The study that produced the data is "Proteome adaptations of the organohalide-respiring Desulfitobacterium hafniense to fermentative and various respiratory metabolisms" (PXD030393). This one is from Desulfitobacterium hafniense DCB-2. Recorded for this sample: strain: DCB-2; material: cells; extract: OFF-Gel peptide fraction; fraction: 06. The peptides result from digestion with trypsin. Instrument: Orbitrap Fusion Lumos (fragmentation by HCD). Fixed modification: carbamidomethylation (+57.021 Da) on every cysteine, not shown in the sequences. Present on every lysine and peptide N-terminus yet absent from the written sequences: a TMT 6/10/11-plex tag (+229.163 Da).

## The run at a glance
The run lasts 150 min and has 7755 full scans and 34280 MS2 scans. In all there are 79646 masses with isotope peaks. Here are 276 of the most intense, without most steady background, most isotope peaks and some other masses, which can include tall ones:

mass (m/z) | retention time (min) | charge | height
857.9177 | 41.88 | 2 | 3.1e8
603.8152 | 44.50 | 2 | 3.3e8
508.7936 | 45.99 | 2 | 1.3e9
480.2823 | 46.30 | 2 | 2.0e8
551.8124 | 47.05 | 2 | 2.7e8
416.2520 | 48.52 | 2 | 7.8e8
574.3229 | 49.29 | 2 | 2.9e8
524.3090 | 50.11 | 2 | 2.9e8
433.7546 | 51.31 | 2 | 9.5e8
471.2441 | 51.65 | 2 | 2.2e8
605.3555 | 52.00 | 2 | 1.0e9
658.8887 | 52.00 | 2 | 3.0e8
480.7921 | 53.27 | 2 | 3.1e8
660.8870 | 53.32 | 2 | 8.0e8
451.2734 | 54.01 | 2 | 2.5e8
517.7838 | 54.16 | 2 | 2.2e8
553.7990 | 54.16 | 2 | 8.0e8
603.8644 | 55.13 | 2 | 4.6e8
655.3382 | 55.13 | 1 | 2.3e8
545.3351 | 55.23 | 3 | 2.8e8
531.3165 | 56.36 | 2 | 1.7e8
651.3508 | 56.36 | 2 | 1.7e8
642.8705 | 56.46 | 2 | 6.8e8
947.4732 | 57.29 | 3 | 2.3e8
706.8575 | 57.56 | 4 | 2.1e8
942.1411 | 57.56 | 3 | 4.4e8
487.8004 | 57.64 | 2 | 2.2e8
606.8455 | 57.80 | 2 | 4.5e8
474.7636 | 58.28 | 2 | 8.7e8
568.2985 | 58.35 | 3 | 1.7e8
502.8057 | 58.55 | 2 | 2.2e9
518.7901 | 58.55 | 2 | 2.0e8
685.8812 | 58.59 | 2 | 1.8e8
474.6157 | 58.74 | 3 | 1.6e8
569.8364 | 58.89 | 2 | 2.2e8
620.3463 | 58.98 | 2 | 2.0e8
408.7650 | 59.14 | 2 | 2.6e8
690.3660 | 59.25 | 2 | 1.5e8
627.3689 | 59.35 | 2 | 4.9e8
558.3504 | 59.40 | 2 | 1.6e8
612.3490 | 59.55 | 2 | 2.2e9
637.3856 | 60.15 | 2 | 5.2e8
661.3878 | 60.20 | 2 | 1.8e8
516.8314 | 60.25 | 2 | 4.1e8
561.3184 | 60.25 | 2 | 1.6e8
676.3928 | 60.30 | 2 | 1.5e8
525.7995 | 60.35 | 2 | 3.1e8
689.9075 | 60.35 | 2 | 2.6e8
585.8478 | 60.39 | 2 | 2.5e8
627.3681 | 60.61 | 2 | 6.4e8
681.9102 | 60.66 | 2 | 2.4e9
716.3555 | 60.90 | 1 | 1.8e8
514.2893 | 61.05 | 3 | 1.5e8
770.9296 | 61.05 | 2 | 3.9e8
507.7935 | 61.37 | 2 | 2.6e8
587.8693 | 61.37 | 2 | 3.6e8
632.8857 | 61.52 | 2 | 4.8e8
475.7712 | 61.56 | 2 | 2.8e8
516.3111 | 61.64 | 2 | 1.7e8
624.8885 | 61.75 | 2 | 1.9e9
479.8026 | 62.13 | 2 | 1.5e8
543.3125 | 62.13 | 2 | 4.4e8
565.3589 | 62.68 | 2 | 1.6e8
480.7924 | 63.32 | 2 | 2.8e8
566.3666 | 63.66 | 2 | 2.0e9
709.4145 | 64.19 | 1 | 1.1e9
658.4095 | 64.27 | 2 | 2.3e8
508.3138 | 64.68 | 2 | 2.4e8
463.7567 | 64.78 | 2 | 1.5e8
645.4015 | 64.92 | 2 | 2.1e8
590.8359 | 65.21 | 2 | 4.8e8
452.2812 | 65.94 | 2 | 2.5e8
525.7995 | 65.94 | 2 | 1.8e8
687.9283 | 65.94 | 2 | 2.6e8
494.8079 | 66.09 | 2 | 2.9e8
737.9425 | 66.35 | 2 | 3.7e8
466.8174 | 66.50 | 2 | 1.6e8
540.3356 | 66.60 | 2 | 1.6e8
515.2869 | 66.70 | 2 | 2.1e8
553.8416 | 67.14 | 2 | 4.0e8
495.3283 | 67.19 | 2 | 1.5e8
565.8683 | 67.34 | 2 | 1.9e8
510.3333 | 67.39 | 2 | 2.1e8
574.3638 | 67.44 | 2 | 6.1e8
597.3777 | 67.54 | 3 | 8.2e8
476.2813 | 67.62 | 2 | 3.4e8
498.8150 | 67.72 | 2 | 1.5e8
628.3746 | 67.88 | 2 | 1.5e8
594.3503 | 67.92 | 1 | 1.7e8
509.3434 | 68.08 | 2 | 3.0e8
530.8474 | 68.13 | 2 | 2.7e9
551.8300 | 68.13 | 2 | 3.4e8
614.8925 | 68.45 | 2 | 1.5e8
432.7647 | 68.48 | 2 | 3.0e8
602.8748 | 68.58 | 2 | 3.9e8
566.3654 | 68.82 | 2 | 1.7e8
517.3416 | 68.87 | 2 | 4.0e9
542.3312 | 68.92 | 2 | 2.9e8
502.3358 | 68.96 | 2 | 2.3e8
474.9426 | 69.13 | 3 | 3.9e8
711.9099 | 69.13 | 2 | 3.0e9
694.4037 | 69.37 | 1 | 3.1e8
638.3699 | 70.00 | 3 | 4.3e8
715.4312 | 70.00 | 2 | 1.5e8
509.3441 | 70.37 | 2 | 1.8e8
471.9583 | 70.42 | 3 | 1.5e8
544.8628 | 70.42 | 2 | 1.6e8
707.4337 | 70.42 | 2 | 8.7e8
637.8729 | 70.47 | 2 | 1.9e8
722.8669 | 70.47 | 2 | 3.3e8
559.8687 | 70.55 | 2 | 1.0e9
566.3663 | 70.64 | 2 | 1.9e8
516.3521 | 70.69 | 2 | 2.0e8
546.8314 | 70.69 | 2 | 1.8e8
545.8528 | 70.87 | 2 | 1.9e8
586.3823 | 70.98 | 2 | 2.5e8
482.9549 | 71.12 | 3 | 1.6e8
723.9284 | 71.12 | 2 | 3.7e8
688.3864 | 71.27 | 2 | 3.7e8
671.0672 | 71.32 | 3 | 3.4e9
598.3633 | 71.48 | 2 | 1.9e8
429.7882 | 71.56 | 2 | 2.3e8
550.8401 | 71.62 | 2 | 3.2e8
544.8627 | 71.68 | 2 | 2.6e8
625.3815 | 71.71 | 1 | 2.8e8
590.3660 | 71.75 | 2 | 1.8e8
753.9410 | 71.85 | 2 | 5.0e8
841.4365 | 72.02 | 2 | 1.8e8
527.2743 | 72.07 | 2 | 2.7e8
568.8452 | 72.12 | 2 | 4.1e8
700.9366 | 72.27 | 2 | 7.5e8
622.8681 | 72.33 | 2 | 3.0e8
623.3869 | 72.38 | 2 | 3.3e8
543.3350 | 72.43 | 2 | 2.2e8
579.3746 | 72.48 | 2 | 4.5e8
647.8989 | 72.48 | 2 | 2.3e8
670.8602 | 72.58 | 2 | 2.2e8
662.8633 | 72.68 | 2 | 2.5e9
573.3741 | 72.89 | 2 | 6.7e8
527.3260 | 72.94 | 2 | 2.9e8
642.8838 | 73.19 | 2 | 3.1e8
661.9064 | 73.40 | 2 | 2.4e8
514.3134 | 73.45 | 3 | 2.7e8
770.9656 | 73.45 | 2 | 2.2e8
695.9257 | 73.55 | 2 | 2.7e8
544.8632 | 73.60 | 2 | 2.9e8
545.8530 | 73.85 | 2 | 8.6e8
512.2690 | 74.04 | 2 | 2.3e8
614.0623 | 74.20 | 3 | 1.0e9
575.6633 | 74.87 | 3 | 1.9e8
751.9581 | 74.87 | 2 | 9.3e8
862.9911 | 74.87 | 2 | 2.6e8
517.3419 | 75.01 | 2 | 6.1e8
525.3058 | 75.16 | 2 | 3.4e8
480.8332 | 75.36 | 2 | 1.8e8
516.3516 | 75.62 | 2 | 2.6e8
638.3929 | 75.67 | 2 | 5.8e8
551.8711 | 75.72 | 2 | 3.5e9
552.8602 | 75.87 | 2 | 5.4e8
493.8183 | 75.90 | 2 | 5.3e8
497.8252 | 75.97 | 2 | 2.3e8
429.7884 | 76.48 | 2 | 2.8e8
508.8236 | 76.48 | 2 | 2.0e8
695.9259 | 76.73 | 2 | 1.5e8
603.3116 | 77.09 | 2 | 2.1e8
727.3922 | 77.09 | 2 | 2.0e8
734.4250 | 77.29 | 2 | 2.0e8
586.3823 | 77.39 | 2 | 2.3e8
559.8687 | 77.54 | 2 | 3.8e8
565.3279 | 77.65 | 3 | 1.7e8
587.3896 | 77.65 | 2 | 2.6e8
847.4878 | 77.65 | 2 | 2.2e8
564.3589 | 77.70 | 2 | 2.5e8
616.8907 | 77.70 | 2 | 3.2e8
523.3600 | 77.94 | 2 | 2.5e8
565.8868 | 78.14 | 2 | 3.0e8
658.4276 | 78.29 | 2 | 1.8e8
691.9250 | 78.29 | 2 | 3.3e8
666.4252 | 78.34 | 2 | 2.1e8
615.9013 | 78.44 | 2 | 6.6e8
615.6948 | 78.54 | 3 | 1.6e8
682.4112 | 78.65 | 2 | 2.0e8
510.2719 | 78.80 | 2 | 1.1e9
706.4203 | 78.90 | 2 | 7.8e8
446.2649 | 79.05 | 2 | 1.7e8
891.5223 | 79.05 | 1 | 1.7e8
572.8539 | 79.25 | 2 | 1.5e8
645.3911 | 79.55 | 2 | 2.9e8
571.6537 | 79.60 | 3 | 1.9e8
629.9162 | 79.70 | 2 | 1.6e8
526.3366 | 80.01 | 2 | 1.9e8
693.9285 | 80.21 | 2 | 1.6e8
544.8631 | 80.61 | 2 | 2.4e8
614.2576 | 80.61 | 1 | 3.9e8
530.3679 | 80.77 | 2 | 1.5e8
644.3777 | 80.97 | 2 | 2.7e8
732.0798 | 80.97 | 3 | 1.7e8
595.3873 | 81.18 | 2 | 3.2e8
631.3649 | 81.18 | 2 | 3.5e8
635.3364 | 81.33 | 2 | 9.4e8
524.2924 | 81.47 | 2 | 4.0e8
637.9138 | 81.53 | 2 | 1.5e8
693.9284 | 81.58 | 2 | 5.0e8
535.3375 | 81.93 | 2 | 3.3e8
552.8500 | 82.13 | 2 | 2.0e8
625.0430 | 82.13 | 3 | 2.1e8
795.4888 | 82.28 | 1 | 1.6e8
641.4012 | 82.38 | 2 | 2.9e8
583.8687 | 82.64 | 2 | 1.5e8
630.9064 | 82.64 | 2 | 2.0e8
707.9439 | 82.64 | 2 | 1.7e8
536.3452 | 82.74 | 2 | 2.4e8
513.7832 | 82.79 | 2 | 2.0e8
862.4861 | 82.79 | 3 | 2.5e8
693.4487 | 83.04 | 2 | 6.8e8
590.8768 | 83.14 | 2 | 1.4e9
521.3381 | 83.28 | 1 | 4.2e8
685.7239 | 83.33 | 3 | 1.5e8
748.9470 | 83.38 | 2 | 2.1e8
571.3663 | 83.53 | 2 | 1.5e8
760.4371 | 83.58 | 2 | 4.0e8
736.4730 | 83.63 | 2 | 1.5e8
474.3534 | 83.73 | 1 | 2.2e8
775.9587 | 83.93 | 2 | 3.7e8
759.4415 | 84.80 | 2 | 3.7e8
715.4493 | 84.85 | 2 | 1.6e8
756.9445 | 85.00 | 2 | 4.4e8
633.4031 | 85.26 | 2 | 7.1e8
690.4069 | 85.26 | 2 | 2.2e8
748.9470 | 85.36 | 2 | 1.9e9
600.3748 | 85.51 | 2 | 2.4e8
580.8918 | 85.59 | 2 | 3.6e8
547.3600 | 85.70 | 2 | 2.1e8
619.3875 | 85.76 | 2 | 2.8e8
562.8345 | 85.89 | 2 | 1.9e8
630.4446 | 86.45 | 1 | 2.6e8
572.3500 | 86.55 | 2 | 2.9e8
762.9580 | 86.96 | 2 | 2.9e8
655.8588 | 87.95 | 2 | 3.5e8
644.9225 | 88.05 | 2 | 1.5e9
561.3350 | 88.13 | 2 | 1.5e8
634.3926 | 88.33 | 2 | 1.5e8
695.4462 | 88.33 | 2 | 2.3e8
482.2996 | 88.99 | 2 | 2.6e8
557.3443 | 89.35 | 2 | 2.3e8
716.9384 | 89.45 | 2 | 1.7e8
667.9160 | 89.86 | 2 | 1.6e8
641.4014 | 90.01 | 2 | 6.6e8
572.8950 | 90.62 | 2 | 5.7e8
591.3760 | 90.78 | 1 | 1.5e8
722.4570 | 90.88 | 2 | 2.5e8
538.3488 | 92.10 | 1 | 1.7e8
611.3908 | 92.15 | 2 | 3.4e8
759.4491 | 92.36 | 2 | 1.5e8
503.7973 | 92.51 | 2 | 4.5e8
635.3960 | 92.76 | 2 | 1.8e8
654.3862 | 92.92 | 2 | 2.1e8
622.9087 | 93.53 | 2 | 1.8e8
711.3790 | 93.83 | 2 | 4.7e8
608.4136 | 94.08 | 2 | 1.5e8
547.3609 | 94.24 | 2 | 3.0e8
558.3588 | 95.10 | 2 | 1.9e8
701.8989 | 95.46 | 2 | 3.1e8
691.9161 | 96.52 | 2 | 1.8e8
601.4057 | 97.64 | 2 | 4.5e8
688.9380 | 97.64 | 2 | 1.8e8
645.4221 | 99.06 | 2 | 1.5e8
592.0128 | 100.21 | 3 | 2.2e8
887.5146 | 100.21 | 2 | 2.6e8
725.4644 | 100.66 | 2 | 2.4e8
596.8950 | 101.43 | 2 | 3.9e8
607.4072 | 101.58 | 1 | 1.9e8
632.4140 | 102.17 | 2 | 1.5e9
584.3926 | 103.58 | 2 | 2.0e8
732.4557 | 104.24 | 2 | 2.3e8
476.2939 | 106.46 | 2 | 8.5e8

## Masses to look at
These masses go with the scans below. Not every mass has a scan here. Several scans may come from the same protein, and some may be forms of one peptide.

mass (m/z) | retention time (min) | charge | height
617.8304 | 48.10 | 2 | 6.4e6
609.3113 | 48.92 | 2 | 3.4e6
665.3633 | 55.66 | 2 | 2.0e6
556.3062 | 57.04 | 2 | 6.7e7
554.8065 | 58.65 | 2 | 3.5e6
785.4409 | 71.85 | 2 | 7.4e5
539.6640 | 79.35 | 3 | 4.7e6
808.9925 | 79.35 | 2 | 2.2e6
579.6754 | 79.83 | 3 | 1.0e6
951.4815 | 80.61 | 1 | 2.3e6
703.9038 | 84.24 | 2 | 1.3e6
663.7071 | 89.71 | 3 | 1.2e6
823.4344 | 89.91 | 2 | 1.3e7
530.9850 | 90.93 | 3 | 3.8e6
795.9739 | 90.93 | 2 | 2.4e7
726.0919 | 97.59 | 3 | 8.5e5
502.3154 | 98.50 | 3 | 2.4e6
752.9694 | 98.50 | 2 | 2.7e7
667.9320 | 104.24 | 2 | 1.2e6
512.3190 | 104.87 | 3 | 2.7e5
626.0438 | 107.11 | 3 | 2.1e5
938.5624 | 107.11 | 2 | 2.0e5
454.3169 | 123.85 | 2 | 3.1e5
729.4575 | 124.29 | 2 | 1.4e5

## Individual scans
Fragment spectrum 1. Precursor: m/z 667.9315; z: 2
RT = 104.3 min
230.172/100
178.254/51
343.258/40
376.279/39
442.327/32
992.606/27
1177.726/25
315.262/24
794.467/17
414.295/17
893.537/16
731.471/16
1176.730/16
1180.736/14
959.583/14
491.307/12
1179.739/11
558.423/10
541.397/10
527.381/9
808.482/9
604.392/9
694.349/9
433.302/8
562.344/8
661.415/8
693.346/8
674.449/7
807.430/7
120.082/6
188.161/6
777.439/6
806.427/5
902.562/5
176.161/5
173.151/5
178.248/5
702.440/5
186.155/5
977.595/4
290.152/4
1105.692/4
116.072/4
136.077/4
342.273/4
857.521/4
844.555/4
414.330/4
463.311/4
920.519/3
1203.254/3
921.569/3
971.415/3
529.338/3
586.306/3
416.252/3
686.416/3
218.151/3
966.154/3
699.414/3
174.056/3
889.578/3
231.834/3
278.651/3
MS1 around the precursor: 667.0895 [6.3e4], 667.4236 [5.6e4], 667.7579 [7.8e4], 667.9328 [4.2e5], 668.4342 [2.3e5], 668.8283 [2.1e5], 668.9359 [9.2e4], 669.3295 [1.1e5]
Top hit: LALFVEGK (prob. 99%)
From: DNA polymerase III subunit delta (Dhaf_4316, B8FUQ1)
Identified fragments: y1 376.279, y2 433.302, y3 562.344, y4 661.415, y5 808.482, y6 921.569, y7 992.606, b1 343.258, b2 414.295, b3 527.381, b4 674.449, b6 902.562, b7 959.583, a1 315.262, F immonium 120.082, tag ion 230.172

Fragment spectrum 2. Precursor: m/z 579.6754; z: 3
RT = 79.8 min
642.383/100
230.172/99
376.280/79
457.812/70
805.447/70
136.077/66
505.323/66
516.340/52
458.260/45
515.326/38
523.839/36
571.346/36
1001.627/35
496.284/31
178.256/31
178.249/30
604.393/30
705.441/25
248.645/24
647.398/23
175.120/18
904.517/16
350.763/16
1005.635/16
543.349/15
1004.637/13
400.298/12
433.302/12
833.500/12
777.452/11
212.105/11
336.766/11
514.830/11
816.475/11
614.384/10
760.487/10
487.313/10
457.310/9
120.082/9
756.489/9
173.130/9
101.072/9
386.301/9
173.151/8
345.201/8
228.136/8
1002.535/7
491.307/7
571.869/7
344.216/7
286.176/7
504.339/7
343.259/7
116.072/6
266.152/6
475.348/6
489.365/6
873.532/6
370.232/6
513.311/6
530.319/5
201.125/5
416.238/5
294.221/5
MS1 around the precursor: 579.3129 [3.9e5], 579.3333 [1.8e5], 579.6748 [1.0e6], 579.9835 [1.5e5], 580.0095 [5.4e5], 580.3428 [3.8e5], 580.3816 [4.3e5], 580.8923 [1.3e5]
Top hit: NNLAYVQTVEK (prob. 99%)
From: NADH-quinone oxidoreductase subunit D (nuoD, Q24UB8)
Identified fragments: y1 376.280, y2 505.323, y3 604.393, y4 705.441, y5 833.500, b1 344.216, b2 458.260, b3 571.346, b4 642.383, b5 805.447, b6 904.517, y2-H2O 487.313, y5-NH3 816.475, a3 543.349, a4 614.384, a5 777.452, int(TV-CO) 173.130, int(TV) 201.125, int(NL) 228.136, Q immonium 101.072, Y immonium 136.077, tag ion 230.172

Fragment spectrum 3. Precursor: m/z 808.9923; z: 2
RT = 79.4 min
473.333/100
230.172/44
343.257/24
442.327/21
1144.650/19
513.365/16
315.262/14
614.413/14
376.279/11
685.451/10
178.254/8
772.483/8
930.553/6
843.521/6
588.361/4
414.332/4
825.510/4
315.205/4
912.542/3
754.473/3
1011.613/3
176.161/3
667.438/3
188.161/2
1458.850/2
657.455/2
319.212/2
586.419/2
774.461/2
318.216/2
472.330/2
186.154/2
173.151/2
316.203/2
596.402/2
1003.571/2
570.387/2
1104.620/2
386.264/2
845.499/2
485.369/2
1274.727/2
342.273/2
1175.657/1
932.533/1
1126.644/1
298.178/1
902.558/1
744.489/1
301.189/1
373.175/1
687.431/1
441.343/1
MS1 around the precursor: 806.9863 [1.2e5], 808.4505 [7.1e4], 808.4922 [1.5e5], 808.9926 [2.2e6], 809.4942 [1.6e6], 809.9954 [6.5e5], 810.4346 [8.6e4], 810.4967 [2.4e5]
Top hit: IVATASASVDPK (prob. 99%)
From: Acetyl-CoA acetyltransferase (Dhaf_3545, B8FQA2)
Identified fragments: y1 376.279, y2 473.333, y3 588.361, y4 687.431, y5 774.461, y6 845.499, y7 932.533, y8 1003.571, y9 1104.620, y10 1175.657, y11 1274.727, b1 343.257, b2 442.327, b3 513.365, b4 614.413, b5 685.451, b6 772.483, b7 843.521, b8 930.553, b10 1144.650, b4-H2O 596.402, b5-H2O 667.438, b6-H2O 754.473, b7-H2O 825.510, b8-H2O 912.542, b9-H2O 1011.613, b10-H2O 1126.644, a1 315.262, a2 414.332, a3 485.369, a4 586.419, a5 657.455, a6 744.489, a8 902.558, int(ASVD) 373.175, tag ion 230.172

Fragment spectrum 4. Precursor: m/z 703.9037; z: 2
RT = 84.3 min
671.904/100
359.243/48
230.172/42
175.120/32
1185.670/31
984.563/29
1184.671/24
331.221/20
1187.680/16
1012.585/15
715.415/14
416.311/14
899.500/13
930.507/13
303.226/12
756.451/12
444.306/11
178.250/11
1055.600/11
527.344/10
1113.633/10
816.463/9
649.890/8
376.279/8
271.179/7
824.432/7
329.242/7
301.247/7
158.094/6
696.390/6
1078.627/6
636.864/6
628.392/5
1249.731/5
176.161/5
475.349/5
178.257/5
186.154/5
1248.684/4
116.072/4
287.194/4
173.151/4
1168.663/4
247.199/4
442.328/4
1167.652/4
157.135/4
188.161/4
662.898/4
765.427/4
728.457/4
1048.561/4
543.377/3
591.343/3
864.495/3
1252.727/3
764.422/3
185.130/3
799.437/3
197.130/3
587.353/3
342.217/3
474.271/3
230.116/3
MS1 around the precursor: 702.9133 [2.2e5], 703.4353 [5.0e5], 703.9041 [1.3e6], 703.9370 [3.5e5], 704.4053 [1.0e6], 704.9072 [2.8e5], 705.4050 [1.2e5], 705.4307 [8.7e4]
Top hit: TLM[Oxidation]TQLDALR (prob. 99%)
From: Flagellar hook-length control protein (Dhaf_4126, B8FTP3)
Identified fragments: y1 175.120, y3 359.243, y4 474.271, y5 587.353, y6 715.415, y7 816.463, b1 331.221, b2 444.306, b3 591.343, b7 1048.561, y1-NH3 158.094, y2-NH3 271.179, y3-NH3 342.217, y7-NH3 799.437, y8-CH4SO 899.500, y9-CH4SO 1012.585, b3-CH4SO 527.344, b4-CH4SO 628.392, b5-CH4SO 756.451, b7-CH4SO 984.563, b8-CH4SO 1055.600, a1 303.226, a2 416.311, parent-CH4SO^2 671.904, tag ion 230.172

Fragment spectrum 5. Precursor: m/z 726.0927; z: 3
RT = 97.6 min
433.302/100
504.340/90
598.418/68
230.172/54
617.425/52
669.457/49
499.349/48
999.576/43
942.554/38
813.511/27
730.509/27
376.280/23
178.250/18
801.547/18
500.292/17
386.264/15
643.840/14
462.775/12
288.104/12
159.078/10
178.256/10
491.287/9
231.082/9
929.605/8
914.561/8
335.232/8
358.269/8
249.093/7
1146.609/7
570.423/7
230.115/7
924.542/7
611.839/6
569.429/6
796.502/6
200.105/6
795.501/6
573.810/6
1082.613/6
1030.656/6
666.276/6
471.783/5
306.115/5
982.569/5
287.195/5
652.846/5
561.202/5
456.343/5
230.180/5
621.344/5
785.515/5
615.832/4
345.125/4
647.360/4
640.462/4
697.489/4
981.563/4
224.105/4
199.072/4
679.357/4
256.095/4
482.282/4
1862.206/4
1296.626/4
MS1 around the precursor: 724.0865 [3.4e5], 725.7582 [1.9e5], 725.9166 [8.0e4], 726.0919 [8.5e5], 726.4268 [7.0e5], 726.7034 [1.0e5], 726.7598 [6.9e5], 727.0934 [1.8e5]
Top hit: GVLVAGSEGM[Oxidation]TGAALLAGK (prob. 99%)
From: Bifunctional NAD(P)H-hydrate repair enzyme (nnrD, B8G279)
Identified fragments: y1 376.280, y2 433.302, y3 504.340, y4 617.425, y5 730.509, y6 801.547, y8 929.605, y9 1030.656, b1 287.195, b2 386.264, b3 499.349, b4 598.418, b5 669.457, b7 813.511, b8 942.554, b9 999.576, b10 1146.609, b7-H2O 795.501, b8-H2O 924.542, b9-H2O 981.563, b10-CH4SO 1082.613, a2 358.269, a4 570.423, a7 785.515, a8 914.561, int(TG) 159.078, int(GAA) 200.105, int(TGA) 230.115, int(M[Oxidation]T-H2O) 231.082, int(M[Oxidation]T) 249.093, int(GM[Oxidation]T-H2O) 288.104, int(GM[Oxidation]T) 306.115, tag ion 230.172, b9-H2O 13C 982.569

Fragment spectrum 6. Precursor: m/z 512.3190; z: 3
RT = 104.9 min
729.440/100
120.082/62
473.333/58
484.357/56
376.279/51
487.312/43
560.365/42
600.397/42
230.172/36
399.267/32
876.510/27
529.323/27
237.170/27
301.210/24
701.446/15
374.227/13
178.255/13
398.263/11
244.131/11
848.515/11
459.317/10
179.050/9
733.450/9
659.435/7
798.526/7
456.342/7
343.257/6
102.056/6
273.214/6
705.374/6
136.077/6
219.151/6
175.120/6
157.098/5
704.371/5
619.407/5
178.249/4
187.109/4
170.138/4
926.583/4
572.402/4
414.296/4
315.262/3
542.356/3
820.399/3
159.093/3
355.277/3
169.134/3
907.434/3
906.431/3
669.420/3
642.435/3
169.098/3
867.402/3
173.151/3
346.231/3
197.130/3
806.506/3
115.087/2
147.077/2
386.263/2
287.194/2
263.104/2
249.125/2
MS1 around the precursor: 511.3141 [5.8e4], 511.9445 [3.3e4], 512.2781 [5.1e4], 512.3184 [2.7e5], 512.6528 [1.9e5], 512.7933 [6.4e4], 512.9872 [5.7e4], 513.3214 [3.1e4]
Top hit: GSILEFVSPK (prob. 99%)
From: DNA polymerase III subunit delta (Dhaf_4316, B8FUQ1)
Identified fragments: y1 376.279, y2 473.333, y2^2 237.170, y3 560.365, y4 659.435, y5 806.506, b1 287.194, b2 374.227, b3 487.312, b4 600.397, b5 729.440, b6 876.510, y3-H2O 542.356, a2 346.231, a3 459.317, a4 572.402, a5 701.446, a6 848.515, int(VS-H2O) 169.098, int(VS) 187.109, E immonium 102.056, F immonium 120.082, tag ion 230.172

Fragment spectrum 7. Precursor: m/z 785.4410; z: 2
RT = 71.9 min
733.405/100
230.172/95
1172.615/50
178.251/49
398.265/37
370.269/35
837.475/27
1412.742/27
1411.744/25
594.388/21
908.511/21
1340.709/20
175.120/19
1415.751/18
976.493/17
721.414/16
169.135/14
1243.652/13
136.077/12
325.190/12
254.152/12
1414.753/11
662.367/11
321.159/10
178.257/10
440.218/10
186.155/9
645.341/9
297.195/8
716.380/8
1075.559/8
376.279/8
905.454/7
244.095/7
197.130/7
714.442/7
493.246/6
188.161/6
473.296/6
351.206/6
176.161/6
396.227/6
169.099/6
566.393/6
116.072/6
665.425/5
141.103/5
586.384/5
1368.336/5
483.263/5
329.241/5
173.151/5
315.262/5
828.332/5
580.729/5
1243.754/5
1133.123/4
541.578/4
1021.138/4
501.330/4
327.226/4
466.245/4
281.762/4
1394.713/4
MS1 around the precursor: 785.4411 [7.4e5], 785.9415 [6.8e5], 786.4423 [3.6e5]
Top hit: PAPVAGDAPVGAYR (prob. 99%)
From: Proline--tRNA ligase (proS, B8FR28)
Identified fragments: y1 175.120, y4 466.245, y6 662.367, y7 733.405, y9 905.454, y10 976.493, y11 1075.559, y12 1172.615, y13 1243.652, b1 327.226, b2 398.265, b4 594.388, b5 665.425, b7 837.475, b8 908.511, y2-NH3 321.159, y6-NH3 645.341, y7-NH3 716.380, a2 370.269, a4 566.393, int(AP-CO) 141.103, int(AP) 169.099, int(PV-CO) 169.135, int(PV) 197.130, int(AGD) 244.095, int(PVG) 254.152, int(PVAG) 325.190, int(PVAGD) 440.218, Y immonium 136.077, tag ion 230.172

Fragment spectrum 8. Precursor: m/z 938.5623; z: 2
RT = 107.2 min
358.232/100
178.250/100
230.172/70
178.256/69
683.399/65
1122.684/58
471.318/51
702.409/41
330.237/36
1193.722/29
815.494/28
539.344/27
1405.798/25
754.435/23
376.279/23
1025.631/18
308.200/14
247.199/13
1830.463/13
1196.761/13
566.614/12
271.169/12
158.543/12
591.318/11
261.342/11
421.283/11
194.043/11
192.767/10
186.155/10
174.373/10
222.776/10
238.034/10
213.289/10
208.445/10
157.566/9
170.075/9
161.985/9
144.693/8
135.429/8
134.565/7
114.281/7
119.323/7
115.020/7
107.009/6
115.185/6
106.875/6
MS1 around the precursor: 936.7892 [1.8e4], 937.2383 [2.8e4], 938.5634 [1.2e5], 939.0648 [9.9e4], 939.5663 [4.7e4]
Top hit: QLPDAPPLLYYK (prob. 99%)
From: DNA protecting protein DprA (Dhaf_3718, B8FRH4)
Identified fragments: y1 376.279, y2 539.344, y3 702.409, y4 815.494, y6 1025.631, y7 1122.684, y8 1193.722, y10 1405.798, b1 358.232, b2 471.318, b4 683.399, b5 754.435, a1 330.237, int(PPL) 308.200, int(PPLL) 421.283, int(PDAPPL) 591.318, tag ion 230.172

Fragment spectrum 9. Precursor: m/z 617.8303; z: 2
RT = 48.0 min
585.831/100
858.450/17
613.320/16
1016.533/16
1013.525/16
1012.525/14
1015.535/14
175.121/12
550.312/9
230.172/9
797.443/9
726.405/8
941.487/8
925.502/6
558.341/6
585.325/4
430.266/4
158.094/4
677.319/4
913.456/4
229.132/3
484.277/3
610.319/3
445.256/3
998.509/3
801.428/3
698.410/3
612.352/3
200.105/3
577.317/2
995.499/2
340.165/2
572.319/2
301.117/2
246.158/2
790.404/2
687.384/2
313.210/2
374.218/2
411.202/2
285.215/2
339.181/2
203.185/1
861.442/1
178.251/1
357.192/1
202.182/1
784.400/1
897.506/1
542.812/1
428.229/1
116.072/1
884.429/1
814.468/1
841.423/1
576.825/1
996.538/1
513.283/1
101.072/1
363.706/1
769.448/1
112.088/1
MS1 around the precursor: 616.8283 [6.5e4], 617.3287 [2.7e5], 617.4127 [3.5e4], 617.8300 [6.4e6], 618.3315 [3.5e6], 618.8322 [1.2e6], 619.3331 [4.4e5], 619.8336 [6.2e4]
Top hit: M[Oxidation]GNEIAQAR (prob. 99%)
From: NADH-quinone oxidoreductase subunit D (nuoD, Q24UB8)
Identified fragments: y1 175.121, y2 246.158, y3 374.218, y4 445.256, y5 558.341, y6 687.384, y7 801.428, y8 858.450, b4 677.319, b5 790.404, b6 861.442, y1-NH3 158.094, y2-NH3 229.132, y3-NH3 357.192, y4-NH3 428.229, y7-NH3 784.400, y8-NH3 841.423, b3-CH4SO 484.277, b4-CH4SO 613.320, b5-CH4SO 726.405, b6-CH4SO 797.443, b7-CH4SO 925.502, b8-CH4SO 996.538, parent-CH4SO^2 585.831, Q immonium 101.072, R-NH3 immonium 112.088, tag ion 230.172

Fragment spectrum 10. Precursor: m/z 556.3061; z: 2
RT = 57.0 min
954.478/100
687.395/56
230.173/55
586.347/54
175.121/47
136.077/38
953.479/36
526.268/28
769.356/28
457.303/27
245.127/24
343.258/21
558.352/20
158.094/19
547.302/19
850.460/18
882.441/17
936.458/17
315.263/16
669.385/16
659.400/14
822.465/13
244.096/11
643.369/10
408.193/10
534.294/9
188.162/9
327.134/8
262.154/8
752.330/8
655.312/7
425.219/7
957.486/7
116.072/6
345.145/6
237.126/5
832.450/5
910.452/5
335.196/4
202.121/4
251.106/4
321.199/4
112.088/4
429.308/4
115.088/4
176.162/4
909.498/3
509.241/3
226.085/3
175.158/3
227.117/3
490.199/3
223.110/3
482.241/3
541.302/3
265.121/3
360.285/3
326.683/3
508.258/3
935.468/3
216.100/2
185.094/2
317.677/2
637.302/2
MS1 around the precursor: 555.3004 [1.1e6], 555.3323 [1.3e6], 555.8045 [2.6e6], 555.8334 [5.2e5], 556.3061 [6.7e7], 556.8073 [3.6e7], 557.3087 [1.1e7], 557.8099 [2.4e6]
Top hit: LNETYSR (prob. 99%)
From: ATP-dependent Clp protease proteolytic subunit 1 (clpP1, Q250C6)
Identified fragments: y1 175.121, y2 262.154, y3 425.219, y4 526.268, y5 655.312, y6 769.356, b1 343.258, b2 457.303, b3 586.347, b4 687.395, b5 850.460, y1-NH3 158.094, y2-NH3 245.127, y3-NH3 408.193, y4-H2O 508.258, y4-NH3 509.241, y5-H2O 637.302, y6-NH3 752.330, b4-H2O 669.385, b5-H2O 832.450, a1 315.263, a2 429.308, a3 558.352, a4 659.400, a5 822.465, parent-H2O^2 547.302, int(NE-CO) 216.100, int(YS-CO) 223.110, int(NE-H2O) 226.085, int(TY-CO) 237.126, int(NE) 244.096, int(YS) 251.106, int(TY) 265.121, int(NET-H2O) 327.134, int(NET) 345.145, R-NH3 immonium 112.088, Y immonium 136.077, tag ion 230.173

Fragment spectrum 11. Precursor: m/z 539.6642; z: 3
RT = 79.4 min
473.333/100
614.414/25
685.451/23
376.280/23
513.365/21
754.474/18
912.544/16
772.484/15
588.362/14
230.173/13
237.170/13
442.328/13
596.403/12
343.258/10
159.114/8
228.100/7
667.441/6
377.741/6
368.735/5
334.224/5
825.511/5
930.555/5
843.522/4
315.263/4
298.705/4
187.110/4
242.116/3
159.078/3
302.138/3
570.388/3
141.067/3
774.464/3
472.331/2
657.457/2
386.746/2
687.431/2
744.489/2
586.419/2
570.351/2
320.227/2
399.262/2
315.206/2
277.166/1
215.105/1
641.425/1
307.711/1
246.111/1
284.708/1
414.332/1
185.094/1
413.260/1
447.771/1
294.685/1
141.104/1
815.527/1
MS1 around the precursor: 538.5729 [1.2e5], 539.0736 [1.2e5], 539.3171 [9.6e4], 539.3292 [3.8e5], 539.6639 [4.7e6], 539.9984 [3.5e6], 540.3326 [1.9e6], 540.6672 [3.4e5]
The same neutral mass as scan 3, at another charge and at about the same time. Recurring here: scan 3's b6, b7, b8, y1, y2, y3, y4 and y5.
Top hit: IVATASASVDPK (prob. 99%)
From: Acetyl-CoA acetyltransferase (Dhaf_3545, B8FQA2)
Identified fragments: y1 376.280, y2 473.333, y2^2 237.170, y3 588.362, y3^2 294.685, y4 687.431, y5 774.464, b1 343.258, b2 442.328, b3 513.365, b4 614.414, b5 685.451, b6 772.484, b7 843.522, b8 930.555, y3-H2O 570.351, b4-H2O 596.403, b5-H2O 667.441, b6-H2O 754.474, b7-H2O 825.511, b8-H2O 912.544, a1 315.263, a2 414.332, a4 586.419, a5 657.457, a6 744.489, a7 815.527, int(AS-H2O) 141.067, int(AS) 159.078, int(SV-CO) 159.114, int(SV) 187.110, int(VD) 215.105, int(SAS-H2O) 228.100, int(SAS) 246.111, int(SVD) 302.138, tag ion 230.173

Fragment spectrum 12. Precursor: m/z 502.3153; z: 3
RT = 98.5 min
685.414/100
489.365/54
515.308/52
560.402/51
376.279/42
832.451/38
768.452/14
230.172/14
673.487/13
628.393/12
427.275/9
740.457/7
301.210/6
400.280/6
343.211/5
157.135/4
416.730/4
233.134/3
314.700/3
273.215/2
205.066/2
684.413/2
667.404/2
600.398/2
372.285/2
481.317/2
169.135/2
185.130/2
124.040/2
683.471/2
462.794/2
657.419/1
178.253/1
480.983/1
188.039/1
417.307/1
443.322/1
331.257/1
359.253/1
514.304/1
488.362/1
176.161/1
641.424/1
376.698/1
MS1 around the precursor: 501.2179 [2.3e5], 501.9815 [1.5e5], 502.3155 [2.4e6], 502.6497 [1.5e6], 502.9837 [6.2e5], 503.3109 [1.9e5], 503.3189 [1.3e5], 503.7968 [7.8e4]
Top hit: AVDLGM[Oxidation]IALK (prob. 99%)
From: Acetyl-CoA acetyltransferase (Dhaf_3545, B8FQA2)
Identified fragments: y1 376.279, y2 489.365, y3 560.402, y4 673.487, b1 301.210, b2 400.280, b3 515.308, b4 628.393, b5 685.414, b6 832.451, y1-NH3 359.253, b5-H2O 667.404, b6-CH4SO 768.452, a1 273.215, a2 372.285, a4 600.398, a5 657.419, parent-CH4SO^3 480.983, int(IA-CO) 157.135, int(IA) 185.130, int(GM[Oxidation]) 205.066, tag ion 230.172, parent-CH4SO^3 13C 481.317

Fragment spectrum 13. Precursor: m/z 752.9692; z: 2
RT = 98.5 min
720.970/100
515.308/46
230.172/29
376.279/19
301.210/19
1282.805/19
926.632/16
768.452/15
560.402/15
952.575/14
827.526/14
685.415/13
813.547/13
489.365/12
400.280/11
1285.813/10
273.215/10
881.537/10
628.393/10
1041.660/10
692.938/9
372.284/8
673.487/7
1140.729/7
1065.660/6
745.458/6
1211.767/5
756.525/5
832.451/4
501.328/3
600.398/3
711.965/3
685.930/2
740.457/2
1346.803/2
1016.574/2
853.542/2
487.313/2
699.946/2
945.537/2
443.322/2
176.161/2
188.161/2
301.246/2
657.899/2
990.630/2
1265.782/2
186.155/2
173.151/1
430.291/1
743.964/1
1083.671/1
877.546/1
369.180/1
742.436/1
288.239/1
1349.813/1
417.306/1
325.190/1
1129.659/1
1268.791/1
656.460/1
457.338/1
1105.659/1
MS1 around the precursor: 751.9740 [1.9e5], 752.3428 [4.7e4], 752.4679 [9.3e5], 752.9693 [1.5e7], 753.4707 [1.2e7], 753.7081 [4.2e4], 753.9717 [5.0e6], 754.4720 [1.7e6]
Same neutral mass as scan 12, in a different charge state and at about the same time. The peaks in common include scan 12's b3, b4, b5, b6, y1, y2, y3 and y4.
Top hit: AVDLGM[Oxidation]IALK (prob. 99%)
From: Acetyl-CoA acetyltransferase (Dhaf_3545, B8FQA2)
Identified fragments: y1 376.279, y2 489.365, y3 560.402, y4 673.487, y6 877.546, y7 990.630, y8 1105.659, b1 301.210, b2 400.280, b3 515.308, b4 628.393, b5 685.415, b6 832.451, b7 945.537, b8 1016.574, b9 1129.659, y4-NH3 656.460, y5-CH4SO 756.525, y6-CH4SO 813.547, y7-CH4SO 926.632, y8-CH4SO 1041.660, y9-CH4SO 1140.729, b6-CH4SO 768.452, b7-CH4SO 881.537, b8-CH4SO 952.575, b9-CH4SO 1065.660, a1 273.215, a2 372.284, a3 487.313, a4 600.398, parent-CH4SO^2 720.970, parent-H2O^2 743.964, tag ion 230.172

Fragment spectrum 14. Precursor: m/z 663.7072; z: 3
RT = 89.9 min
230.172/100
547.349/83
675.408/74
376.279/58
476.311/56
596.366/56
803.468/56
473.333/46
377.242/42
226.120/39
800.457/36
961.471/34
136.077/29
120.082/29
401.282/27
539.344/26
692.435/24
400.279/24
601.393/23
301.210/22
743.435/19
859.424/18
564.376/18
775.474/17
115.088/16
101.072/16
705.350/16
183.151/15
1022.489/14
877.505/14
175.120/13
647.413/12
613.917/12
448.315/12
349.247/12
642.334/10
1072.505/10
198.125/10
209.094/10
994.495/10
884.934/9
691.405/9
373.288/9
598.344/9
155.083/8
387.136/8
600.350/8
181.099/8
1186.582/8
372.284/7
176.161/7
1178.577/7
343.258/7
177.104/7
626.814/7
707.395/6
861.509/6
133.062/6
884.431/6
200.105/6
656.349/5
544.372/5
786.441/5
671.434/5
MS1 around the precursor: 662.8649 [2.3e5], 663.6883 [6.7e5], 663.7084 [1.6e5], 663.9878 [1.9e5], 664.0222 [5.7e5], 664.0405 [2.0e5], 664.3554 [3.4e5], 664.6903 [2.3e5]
Top hit: LGCEP[Oxidation]GYVGPIGAPK (prob. 25%)
From: Proline--tRNA ligase (proS, B8FR28), if the peptide is right
Identified fragments: y1 376.279, y2 473.333, y3 544.372, y4 601.393, b1 343.258, b2 400.279, b6 859.424, b7 1022.489, b9 1178.577, a2 372.284, a7 994.495, Y immonium 136.077, tag ion 230.172

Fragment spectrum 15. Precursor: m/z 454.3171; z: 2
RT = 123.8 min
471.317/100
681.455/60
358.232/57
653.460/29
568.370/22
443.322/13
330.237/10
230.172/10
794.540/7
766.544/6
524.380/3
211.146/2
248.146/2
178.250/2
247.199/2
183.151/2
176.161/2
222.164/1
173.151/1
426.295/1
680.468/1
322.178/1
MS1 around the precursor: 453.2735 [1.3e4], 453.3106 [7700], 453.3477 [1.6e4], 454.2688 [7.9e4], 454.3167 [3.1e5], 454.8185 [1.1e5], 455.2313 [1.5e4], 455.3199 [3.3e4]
Top hit: no confident match

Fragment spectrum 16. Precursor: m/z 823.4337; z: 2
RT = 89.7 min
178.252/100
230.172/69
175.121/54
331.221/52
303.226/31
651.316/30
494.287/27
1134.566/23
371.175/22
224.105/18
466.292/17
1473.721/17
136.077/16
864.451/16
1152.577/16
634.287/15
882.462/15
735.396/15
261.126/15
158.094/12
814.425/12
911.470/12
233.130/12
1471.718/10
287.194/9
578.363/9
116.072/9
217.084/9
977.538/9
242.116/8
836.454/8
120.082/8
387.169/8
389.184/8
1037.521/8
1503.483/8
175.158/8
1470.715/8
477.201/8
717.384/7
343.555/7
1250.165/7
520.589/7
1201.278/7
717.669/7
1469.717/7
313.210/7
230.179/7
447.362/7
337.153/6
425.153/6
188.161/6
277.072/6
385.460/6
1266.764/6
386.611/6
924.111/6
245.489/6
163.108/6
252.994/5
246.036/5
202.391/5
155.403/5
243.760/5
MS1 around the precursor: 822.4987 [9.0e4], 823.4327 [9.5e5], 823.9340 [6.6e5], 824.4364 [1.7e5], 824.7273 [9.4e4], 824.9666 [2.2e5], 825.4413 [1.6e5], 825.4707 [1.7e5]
Top hit: TYP[Oxidation]QFIPYTDR (prob. 75%)
From: NADH-quinone oxidoreductase subunit D (nuoD, Q24UB8), if the peptide is right
Identified fragments: y1 175.121, y5 651.316, y7 911.470, y9 1152.577, b1 331.221, b2 494.287, b4 735.396, b5 882.462, y1-NH3 158.094, y5-NH3 634.287, y9-H2O 1134.566, b4-H2O 717.384, b5-H2O 864.451, b6-H2O 977.538, a1 303.226, a2 466.292, parent-H2O^2 814.425, int(TD) 217.084, int(PY-CO) 233.130, int(P[Oxidation]Q) 242.116, int(PY) 261.126, int(P[Oxidation]QF) 389.184, int(PYTD) 477.201, F immonium 120.082, Y immonium 136.077, tag ion 230.172

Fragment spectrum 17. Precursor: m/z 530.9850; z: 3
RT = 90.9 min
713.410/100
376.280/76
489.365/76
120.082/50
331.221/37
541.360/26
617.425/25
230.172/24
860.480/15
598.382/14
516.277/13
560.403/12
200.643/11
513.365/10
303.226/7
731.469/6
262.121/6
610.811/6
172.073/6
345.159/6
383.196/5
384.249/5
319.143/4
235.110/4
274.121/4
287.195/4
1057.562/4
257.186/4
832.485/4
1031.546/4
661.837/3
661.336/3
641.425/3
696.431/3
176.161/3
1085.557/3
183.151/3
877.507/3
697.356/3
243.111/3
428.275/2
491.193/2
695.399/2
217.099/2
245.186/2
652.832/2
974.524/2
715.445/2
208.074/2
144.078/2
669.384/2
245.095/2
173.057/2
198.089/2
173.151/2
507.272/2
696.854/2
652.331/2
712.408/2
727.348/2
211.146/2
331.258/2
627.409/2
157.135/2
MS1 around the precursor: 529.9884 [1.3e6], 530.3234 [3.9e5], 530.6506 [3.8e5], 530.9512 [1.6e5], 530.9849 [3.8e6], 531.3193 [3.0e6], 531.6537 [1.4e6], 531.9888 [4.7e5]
Top hit: TPIGDFNGALK (prob. 99%)
From: Acetyl-CoA acetyltransferase (Dhaf_3545, B8FQA2)
Identified fragments: y1 376.280, y2 489.365, y2^2 245.186, y3 560.403, y4 617.425, y5 731.469, b1 331.221, b2 428.275, b3 541.360, b4 598.382, b5 713.410, b6 860.480, b7 974.524, b8 1031.546, b5-H2O 695.399, b9-NH3 1085.557, a1 303.226, a3 513.365, a6 832.485, int(NG-CO) 144.078, int(NG) 172.073, int(GD) 173.057, int(PI-CO) 183.151, int(PI) 211.146, int(NGA) 243.111, int(FN) 262.121, int(FNG) 319.143, int(PIGD) 383.196, F immonium 120.082, tag ion 230.172

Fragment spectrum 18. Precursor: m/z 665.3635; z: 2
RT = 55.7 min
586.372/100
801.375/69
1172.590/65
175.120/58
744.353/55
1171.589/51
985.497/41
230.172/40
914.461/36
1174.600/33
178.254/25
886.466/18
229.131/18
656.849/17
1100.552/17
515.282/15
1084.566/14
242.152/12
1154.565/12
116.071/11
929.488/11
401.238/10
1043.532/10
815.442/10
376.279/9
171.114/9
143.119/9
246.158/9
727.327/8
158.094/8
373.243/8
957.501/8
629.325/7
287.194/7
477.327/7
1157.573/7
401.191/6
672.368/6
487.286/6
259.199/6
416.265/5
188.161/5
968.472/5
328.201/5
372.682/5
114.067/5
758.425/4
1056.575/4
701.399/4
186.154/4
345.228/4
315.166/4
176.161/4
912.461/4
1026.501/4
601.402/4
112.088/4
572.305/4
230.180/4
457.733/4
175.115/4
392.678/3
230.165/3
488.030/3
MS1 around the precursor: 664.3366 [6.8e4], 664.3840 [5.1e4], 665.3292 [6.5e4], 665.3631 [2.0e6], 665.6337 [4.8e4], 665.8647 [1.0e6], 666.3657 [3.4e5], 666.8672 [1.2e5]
Top hit: GNNGGDGLAVAR (prob. 99%)
From: Bifunctional NAD(P)H-hydrate repair enzyme (nnrD, B8G279)
Identified fragments: y1 175.120, y2 246.158, y3 345.228, y4 416.265, y6 586.372, y7 701.399, y8 758.425, y9 815.442, y10 929.488, y11 1043.532, b1 287.194, b2 401.238, b3 515.282, b4 572.305, b5 629.325, b6 744.353, b7 801.375, b8 914.461, b9 985.497, b10 1084.566, y1-NH3 158.094, y2-NH3 229.131, y3-NH3 328.201, y10-NH3 912.461, y11-NH3 1026.501, b6-NH3 727.327, b9-NH3 968.472, a1 259.199, a2 373.243, a3 487.286, a8 886.466, a9 957.501, a10 1056.575, parent-NH3^2 656.849, int(GL-CO) 143.119, int(GL) 171.114, int(GLA) 242.152, R-NH3 immonium 112.088, tag ion 230.172

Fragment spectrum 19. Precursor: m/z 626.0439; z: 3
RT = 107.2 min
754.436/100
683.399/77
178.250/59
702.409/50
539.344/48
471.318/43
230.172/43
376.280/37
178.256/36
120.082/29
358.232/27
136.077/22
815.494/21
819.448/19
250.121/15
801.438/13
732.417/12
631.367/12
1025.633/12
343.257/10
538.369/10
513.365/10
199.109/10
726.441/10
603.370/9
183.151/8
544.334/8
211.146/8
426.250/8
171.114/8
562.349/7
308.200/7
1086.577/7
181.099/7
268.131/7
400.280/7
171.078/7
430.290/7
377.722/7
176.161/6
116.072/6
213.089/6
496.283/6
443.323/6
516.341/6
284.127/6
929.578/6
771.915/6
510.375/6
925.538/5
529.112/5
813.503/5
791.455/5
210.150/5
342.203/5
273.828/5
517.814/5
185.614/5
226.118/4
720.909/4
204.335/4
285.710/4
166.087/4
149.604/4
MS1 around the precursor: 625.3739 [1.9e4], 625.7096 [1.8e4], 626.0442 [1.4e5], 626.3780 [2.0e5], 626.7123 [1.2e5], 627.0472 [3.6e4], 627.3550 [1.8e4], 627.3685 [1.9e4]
Same neutral mass as scan 8, at another charge and at about the same time. The peaks in common include that scan's b2, b4, b5, y1, y2, y3, y4 and y6.
Top hit: QLPDAPPLLYYK (prob. 99%)
From: DNA protecting protein DprA (Dhaf_3718, B8FRH4)
Identified fragments: y1 376.280, y2 539.344, y3 702.409, y4 815.494, y6 1025.633, b1 358.232, b2 471.318, b4 683.399, b5 754.436, a2 443.323, a5 726.441, int(LP-CO) 183.151, int(LP) 211.146, int(PD) 213.089, int(PDA) 284.127, int(PPL) 308.200, Y immonium 136.077, tag ion 230.172

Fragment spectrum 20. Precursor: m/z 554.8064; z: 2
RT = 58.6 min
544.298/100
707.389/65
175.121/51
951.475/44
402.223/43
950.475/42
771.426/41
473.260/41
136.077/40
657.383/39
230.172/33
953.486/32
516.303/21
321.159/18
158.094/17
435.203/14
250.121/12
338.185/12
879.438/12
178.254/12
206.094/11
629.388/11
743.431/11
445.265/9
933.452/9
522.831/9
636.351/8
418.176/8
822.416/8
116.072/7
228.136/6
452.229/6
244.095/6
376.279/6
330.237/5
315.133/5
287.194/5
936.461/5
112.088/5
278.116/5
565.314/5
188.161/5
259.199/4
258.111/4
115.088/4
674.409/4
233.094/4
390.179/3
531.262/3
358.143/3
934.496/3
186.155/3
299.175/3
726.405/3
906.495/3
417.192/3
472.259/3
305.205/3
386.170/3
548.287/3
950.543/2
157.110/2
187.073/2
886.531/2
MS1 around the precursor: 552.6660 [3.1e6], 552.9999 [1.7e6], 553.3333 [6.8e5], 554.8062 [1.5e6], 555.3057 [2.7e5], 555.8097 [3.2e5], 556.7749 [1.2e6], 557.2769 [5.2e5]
Top hit: GDAALNYR (prob. 99%)
From: Bifunctional NAD(P)H-hydrate repair enzyme (nnrD, B8G279)
Identified fragments: y1 175.121, y2 338.185, y3 452.229, y4 565.314, y5 636.351, y6 707.389, y7 822.416, b1 287.194, b2 402.223, b3 473.260, b4 544.298, b5 657.383, b6 771.426, b7 934.496, y1-H2O 157.110, y1-NH3 158.094, y2-NH3 321.159, y3-NH3 435.203, y4-NH3 548.287, a1 259.199, a3 445.265, a4 516.303, a5 629.388, a6 743.431, a7 906.495, int(DA) 187.073, int(LN) 228.136, int(NY-CO) 250.121, int(DAA) 258.111, int(NY) 278.116, int(ALN) 299.175, R-NH3 immonium 112.088, Y immonium 136.077, tag ion 230.172

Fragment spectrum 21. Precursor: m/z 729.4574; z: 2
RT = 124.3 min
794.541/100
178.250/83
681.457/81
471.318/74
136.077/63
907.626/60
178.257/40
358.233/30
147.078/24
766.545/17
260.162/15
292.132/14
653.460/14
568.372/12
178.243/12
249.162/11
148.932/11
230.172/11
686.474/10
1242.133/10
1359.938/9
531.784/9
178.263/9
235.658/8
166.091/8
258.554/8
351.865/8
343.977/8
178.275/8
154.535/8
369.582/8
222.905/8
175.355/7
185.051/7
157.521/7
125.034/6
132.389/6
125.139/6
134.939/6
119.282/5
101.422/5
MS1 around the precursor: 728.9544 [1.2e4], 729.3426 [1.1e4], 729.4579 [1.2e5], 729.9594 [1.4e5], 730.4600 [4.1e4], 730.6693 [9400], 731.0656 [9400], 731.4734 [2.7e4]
Top hit: QLPLLLYQIQ (prob. 99%)
From: Proline--tRNA ligase (proS, B8FR28)
Identified fragments: y1 147.078, y2 260.162, b1 358.233, b2 471.318, b3 568.372, b4 681.457, b5 794.541, b6 907.626, a4 653.460, a5 766.545, int(YQ) 292.132, Y immonium 136.077, tag ion 230.172

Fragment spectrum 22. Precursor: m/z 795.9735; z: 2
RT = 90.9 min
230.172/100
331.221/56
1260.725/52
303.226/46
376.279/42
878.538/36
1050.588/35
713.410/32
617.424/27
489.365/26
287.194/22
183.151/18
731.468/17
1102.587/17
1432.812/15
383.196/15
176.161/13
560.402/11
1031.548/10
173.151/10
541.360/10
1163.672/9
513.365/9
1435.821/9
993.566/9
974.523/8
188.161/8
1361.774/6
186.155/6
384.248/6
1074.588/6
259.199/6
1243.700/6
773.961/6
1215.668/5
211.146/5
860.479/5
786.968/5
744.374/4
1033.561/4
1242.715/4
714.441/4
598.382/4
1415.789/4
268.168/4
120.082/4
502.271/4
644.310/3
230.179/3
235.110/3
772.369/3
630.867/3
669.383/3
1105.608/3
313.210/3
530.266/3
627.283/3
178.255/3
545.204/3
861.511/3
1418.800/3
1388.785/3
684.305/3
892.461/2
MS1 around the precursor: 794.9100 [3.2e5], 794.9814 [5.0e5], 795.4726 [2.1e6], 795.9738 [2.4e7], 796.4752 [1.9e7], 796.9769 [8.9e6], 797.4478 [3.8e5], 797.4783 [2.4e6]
Same neutral mass as scan 17, at another charge and at about the same time. Recurring here: that scan's b6, b7, b8, y1, y2, y3, y4 and y5.
Top hit: TPIGDFNGALK (prob. 99%)
From: Acetyl-CoA acetyltransferase (Dhaf_3545, B8FQA2)
Identified fragments: y1 376.279, y2 489.365, y3 560.402, y4 617.424, y5 731.468, y6 878.538, y7 993.566, y8 1050.588, y9 1163.672, y10 1260.725, y10^2 630.867, b1 331.221, b3 541.360, b4 598.382, b5 713.410, b6 860.479, b7 974.523, b8 1031.548, b9 1102.587, b10 1215.668, y5-NH3 714.441, y6-NH3 861.511, y8-NH3 1033.561, y10-H2O 1242.715, y10-NH3 1243.700, a1 303.226, a3 513.365, a9 1074.588, parent-H2O^2 786.968, int(PI-CO) 183.151, int(PI) 211.146, int(PIG) 268.168, int(PIGD) 383.196, int(PIGDF) 530.266, int(PIGDFN) 644.310, F immonium 120.082, tag ion 230.172

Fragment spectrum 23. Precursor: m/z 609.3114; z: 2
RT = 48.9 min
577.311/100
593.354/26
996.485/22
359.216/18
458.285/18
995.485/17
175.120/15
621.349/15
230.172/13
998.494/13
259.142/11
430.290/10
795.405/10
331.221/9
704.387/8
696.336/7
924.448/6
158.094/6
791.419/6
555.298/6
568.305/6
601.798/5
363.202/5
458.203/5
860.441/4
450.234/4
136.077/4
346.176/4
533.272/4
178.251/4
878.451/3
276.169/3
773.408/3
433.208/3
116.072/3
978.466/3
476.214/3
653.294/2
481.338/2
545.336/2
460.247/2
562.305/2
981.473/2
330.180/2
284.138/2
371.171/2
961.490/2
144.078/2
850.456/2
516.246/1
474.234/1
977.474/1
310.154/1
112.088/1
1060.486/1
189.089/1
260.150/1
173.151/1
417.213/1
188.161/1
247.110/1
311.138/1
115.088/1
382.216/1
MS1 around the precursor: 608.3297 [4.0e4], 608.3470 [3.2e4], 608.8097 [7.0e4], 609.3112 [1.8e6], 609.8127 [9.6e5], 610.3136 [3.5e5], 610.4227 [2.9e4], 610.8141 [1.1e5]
Top hit: EVYM[Oxidation]SSTR (prob. 99%)
From: Protein serine/threonine phosphatase (Dhaf_3847, B8FS75)
Identified fragments: y1 175.120, y2 276.169, y3 363.202, y4 450.234, b1 359.216, b2 458.285, b3 621.349, y1-NH3 158.094, y2-NH3 259.142, y3-NH3 346.176, y4-NH3 433.208, y5-CH4SO 533.272, y6-CH4SO 696.336, y7-CH4SO 795.405, b4-CH4SO 704.387, b5-CH4SO 791.419, b6-CH4SO 878.451, b6-H2O 924.448, a1 331.221, a2 430.290, a3 593.354, parent-CH4SO^2 577.311, R-NH3 immonium 112.088, Y immonium 136.077, tag ion 230.172

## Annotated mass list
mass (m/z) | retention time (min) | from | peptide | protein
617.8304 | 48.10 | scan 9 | M[Oxidation]GNEIAQAR | nuoD
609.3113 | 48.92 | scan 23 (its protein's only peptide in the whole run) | EVYM[Oxidation]SSTR | Protein serine/threonine phosphatase (B8FS75) (rests on one peptide)
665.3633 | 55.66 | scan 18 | GNNGGDGLAVAR | nnrD
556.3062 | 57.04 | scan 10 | LNETYSR | clpP1
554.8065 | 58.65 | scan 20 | GDAALNYR | nnrD
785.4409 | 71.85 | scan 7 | PAPVAGDAPVGAYR | proS
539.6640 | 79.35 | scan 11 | IVATASASVDPK | Acetyl-CoA acetyltransferase (B8FQA2)
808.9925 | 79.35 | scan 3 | IVATASASVDPK | Acetyl-CoA acetyltransferase (B8FQA2)
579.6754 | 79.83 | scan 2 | NNLAYVQTVEK | nuoD
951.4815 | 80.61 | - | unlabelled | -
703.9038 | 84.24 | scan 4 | TLM[Oxidation]TQLDALR | Flagellar hook-length control protein (B8FTP3)
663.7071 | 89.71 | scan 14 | LGCEP[Oxidation]GYVGPIGAPK (only a guess) | proS, if the peptide is right
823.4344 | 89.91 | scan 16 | TYP[Oxidation]QFIPYTDR (uncertain) | nuoD, if the peptide is right
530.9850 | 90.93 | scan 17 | TPIGDFNGALK | Acetyl-CoA acetyltransferase (B8FQA2)
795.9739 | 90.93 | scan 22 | TPIGDFNGALK | Acetyl-CoA acetyltransferase (B8FQA2)
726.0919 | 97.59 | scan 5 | GVLVAGSEGM[Oxidation]TGAALLAGK | nnrD
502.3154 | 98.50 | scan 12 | AVDLGM[Oxidation]IALK | Acetyl-CoA acetyltransferase (B8FQA2)
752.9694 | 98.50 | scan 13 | AVDLGM[Oxidation]IALK | Acetyl-CoA acetyltransferase (B8FQA2)
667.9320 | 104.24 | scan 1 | LALFVEGK | DNA polymerase III subunit delta (B8FUQ1)
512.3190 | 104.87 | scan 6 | GSILEFVSPK | DNA polymerase III subunit delta (B8FUQ1)
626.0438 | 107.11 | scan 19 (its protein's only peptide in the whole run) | QLPDAPPLLYYK | DNA protecting protein DprA (B8FRH4) (rests on one peptide)
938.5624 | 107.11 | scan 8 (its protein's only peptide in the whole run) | QLPDAPPLLYYK | DNA protecting protein DprA (B8FRH4) (rests on one peptide)
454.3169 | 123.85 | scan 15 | unlabelled | -
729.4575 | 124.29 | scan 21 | QLPLLLYQIQ | proS

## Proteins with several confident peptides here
- Scans 1 and 6: 2 peptides of DNA polymerase III subunit delta (Dhaf_4316, B8FUQ1). These scans cover residues 132-141 and 187-194 of its 332 residues.
- Scans 2 and 9: 2 peptides of NADH-quinone oxidoreductase subunit D (nuoD, Q24UB8). These scans cover residues 79-89 and 195-203 of its 370 residues. Scan 16 may belong here too.
- Scans 3, 11, 12, 13, 17 and 22: 3 peptides of Acetyl-CoA acetyltransferase (Dhaf_3545, B8FQA2). These scans cover residues 12-22, 26-35 and 275-286 of its 393 residues.
- Scans 5, 18 and 20: 3 peptides of Bifunctional NAD(P)H-hydrate repair enzyme (nnrD, B8G279). These scans cover residues 62-73, 95-102 and 257-275 of its 521 residues.
- Scans 7 and 21: 2 peptides of Proline--tRNA ligase (proS, B8FR28). These scans cover residues 127-136 and 241-254 of its 575 residues. Scan 14 may belong here too.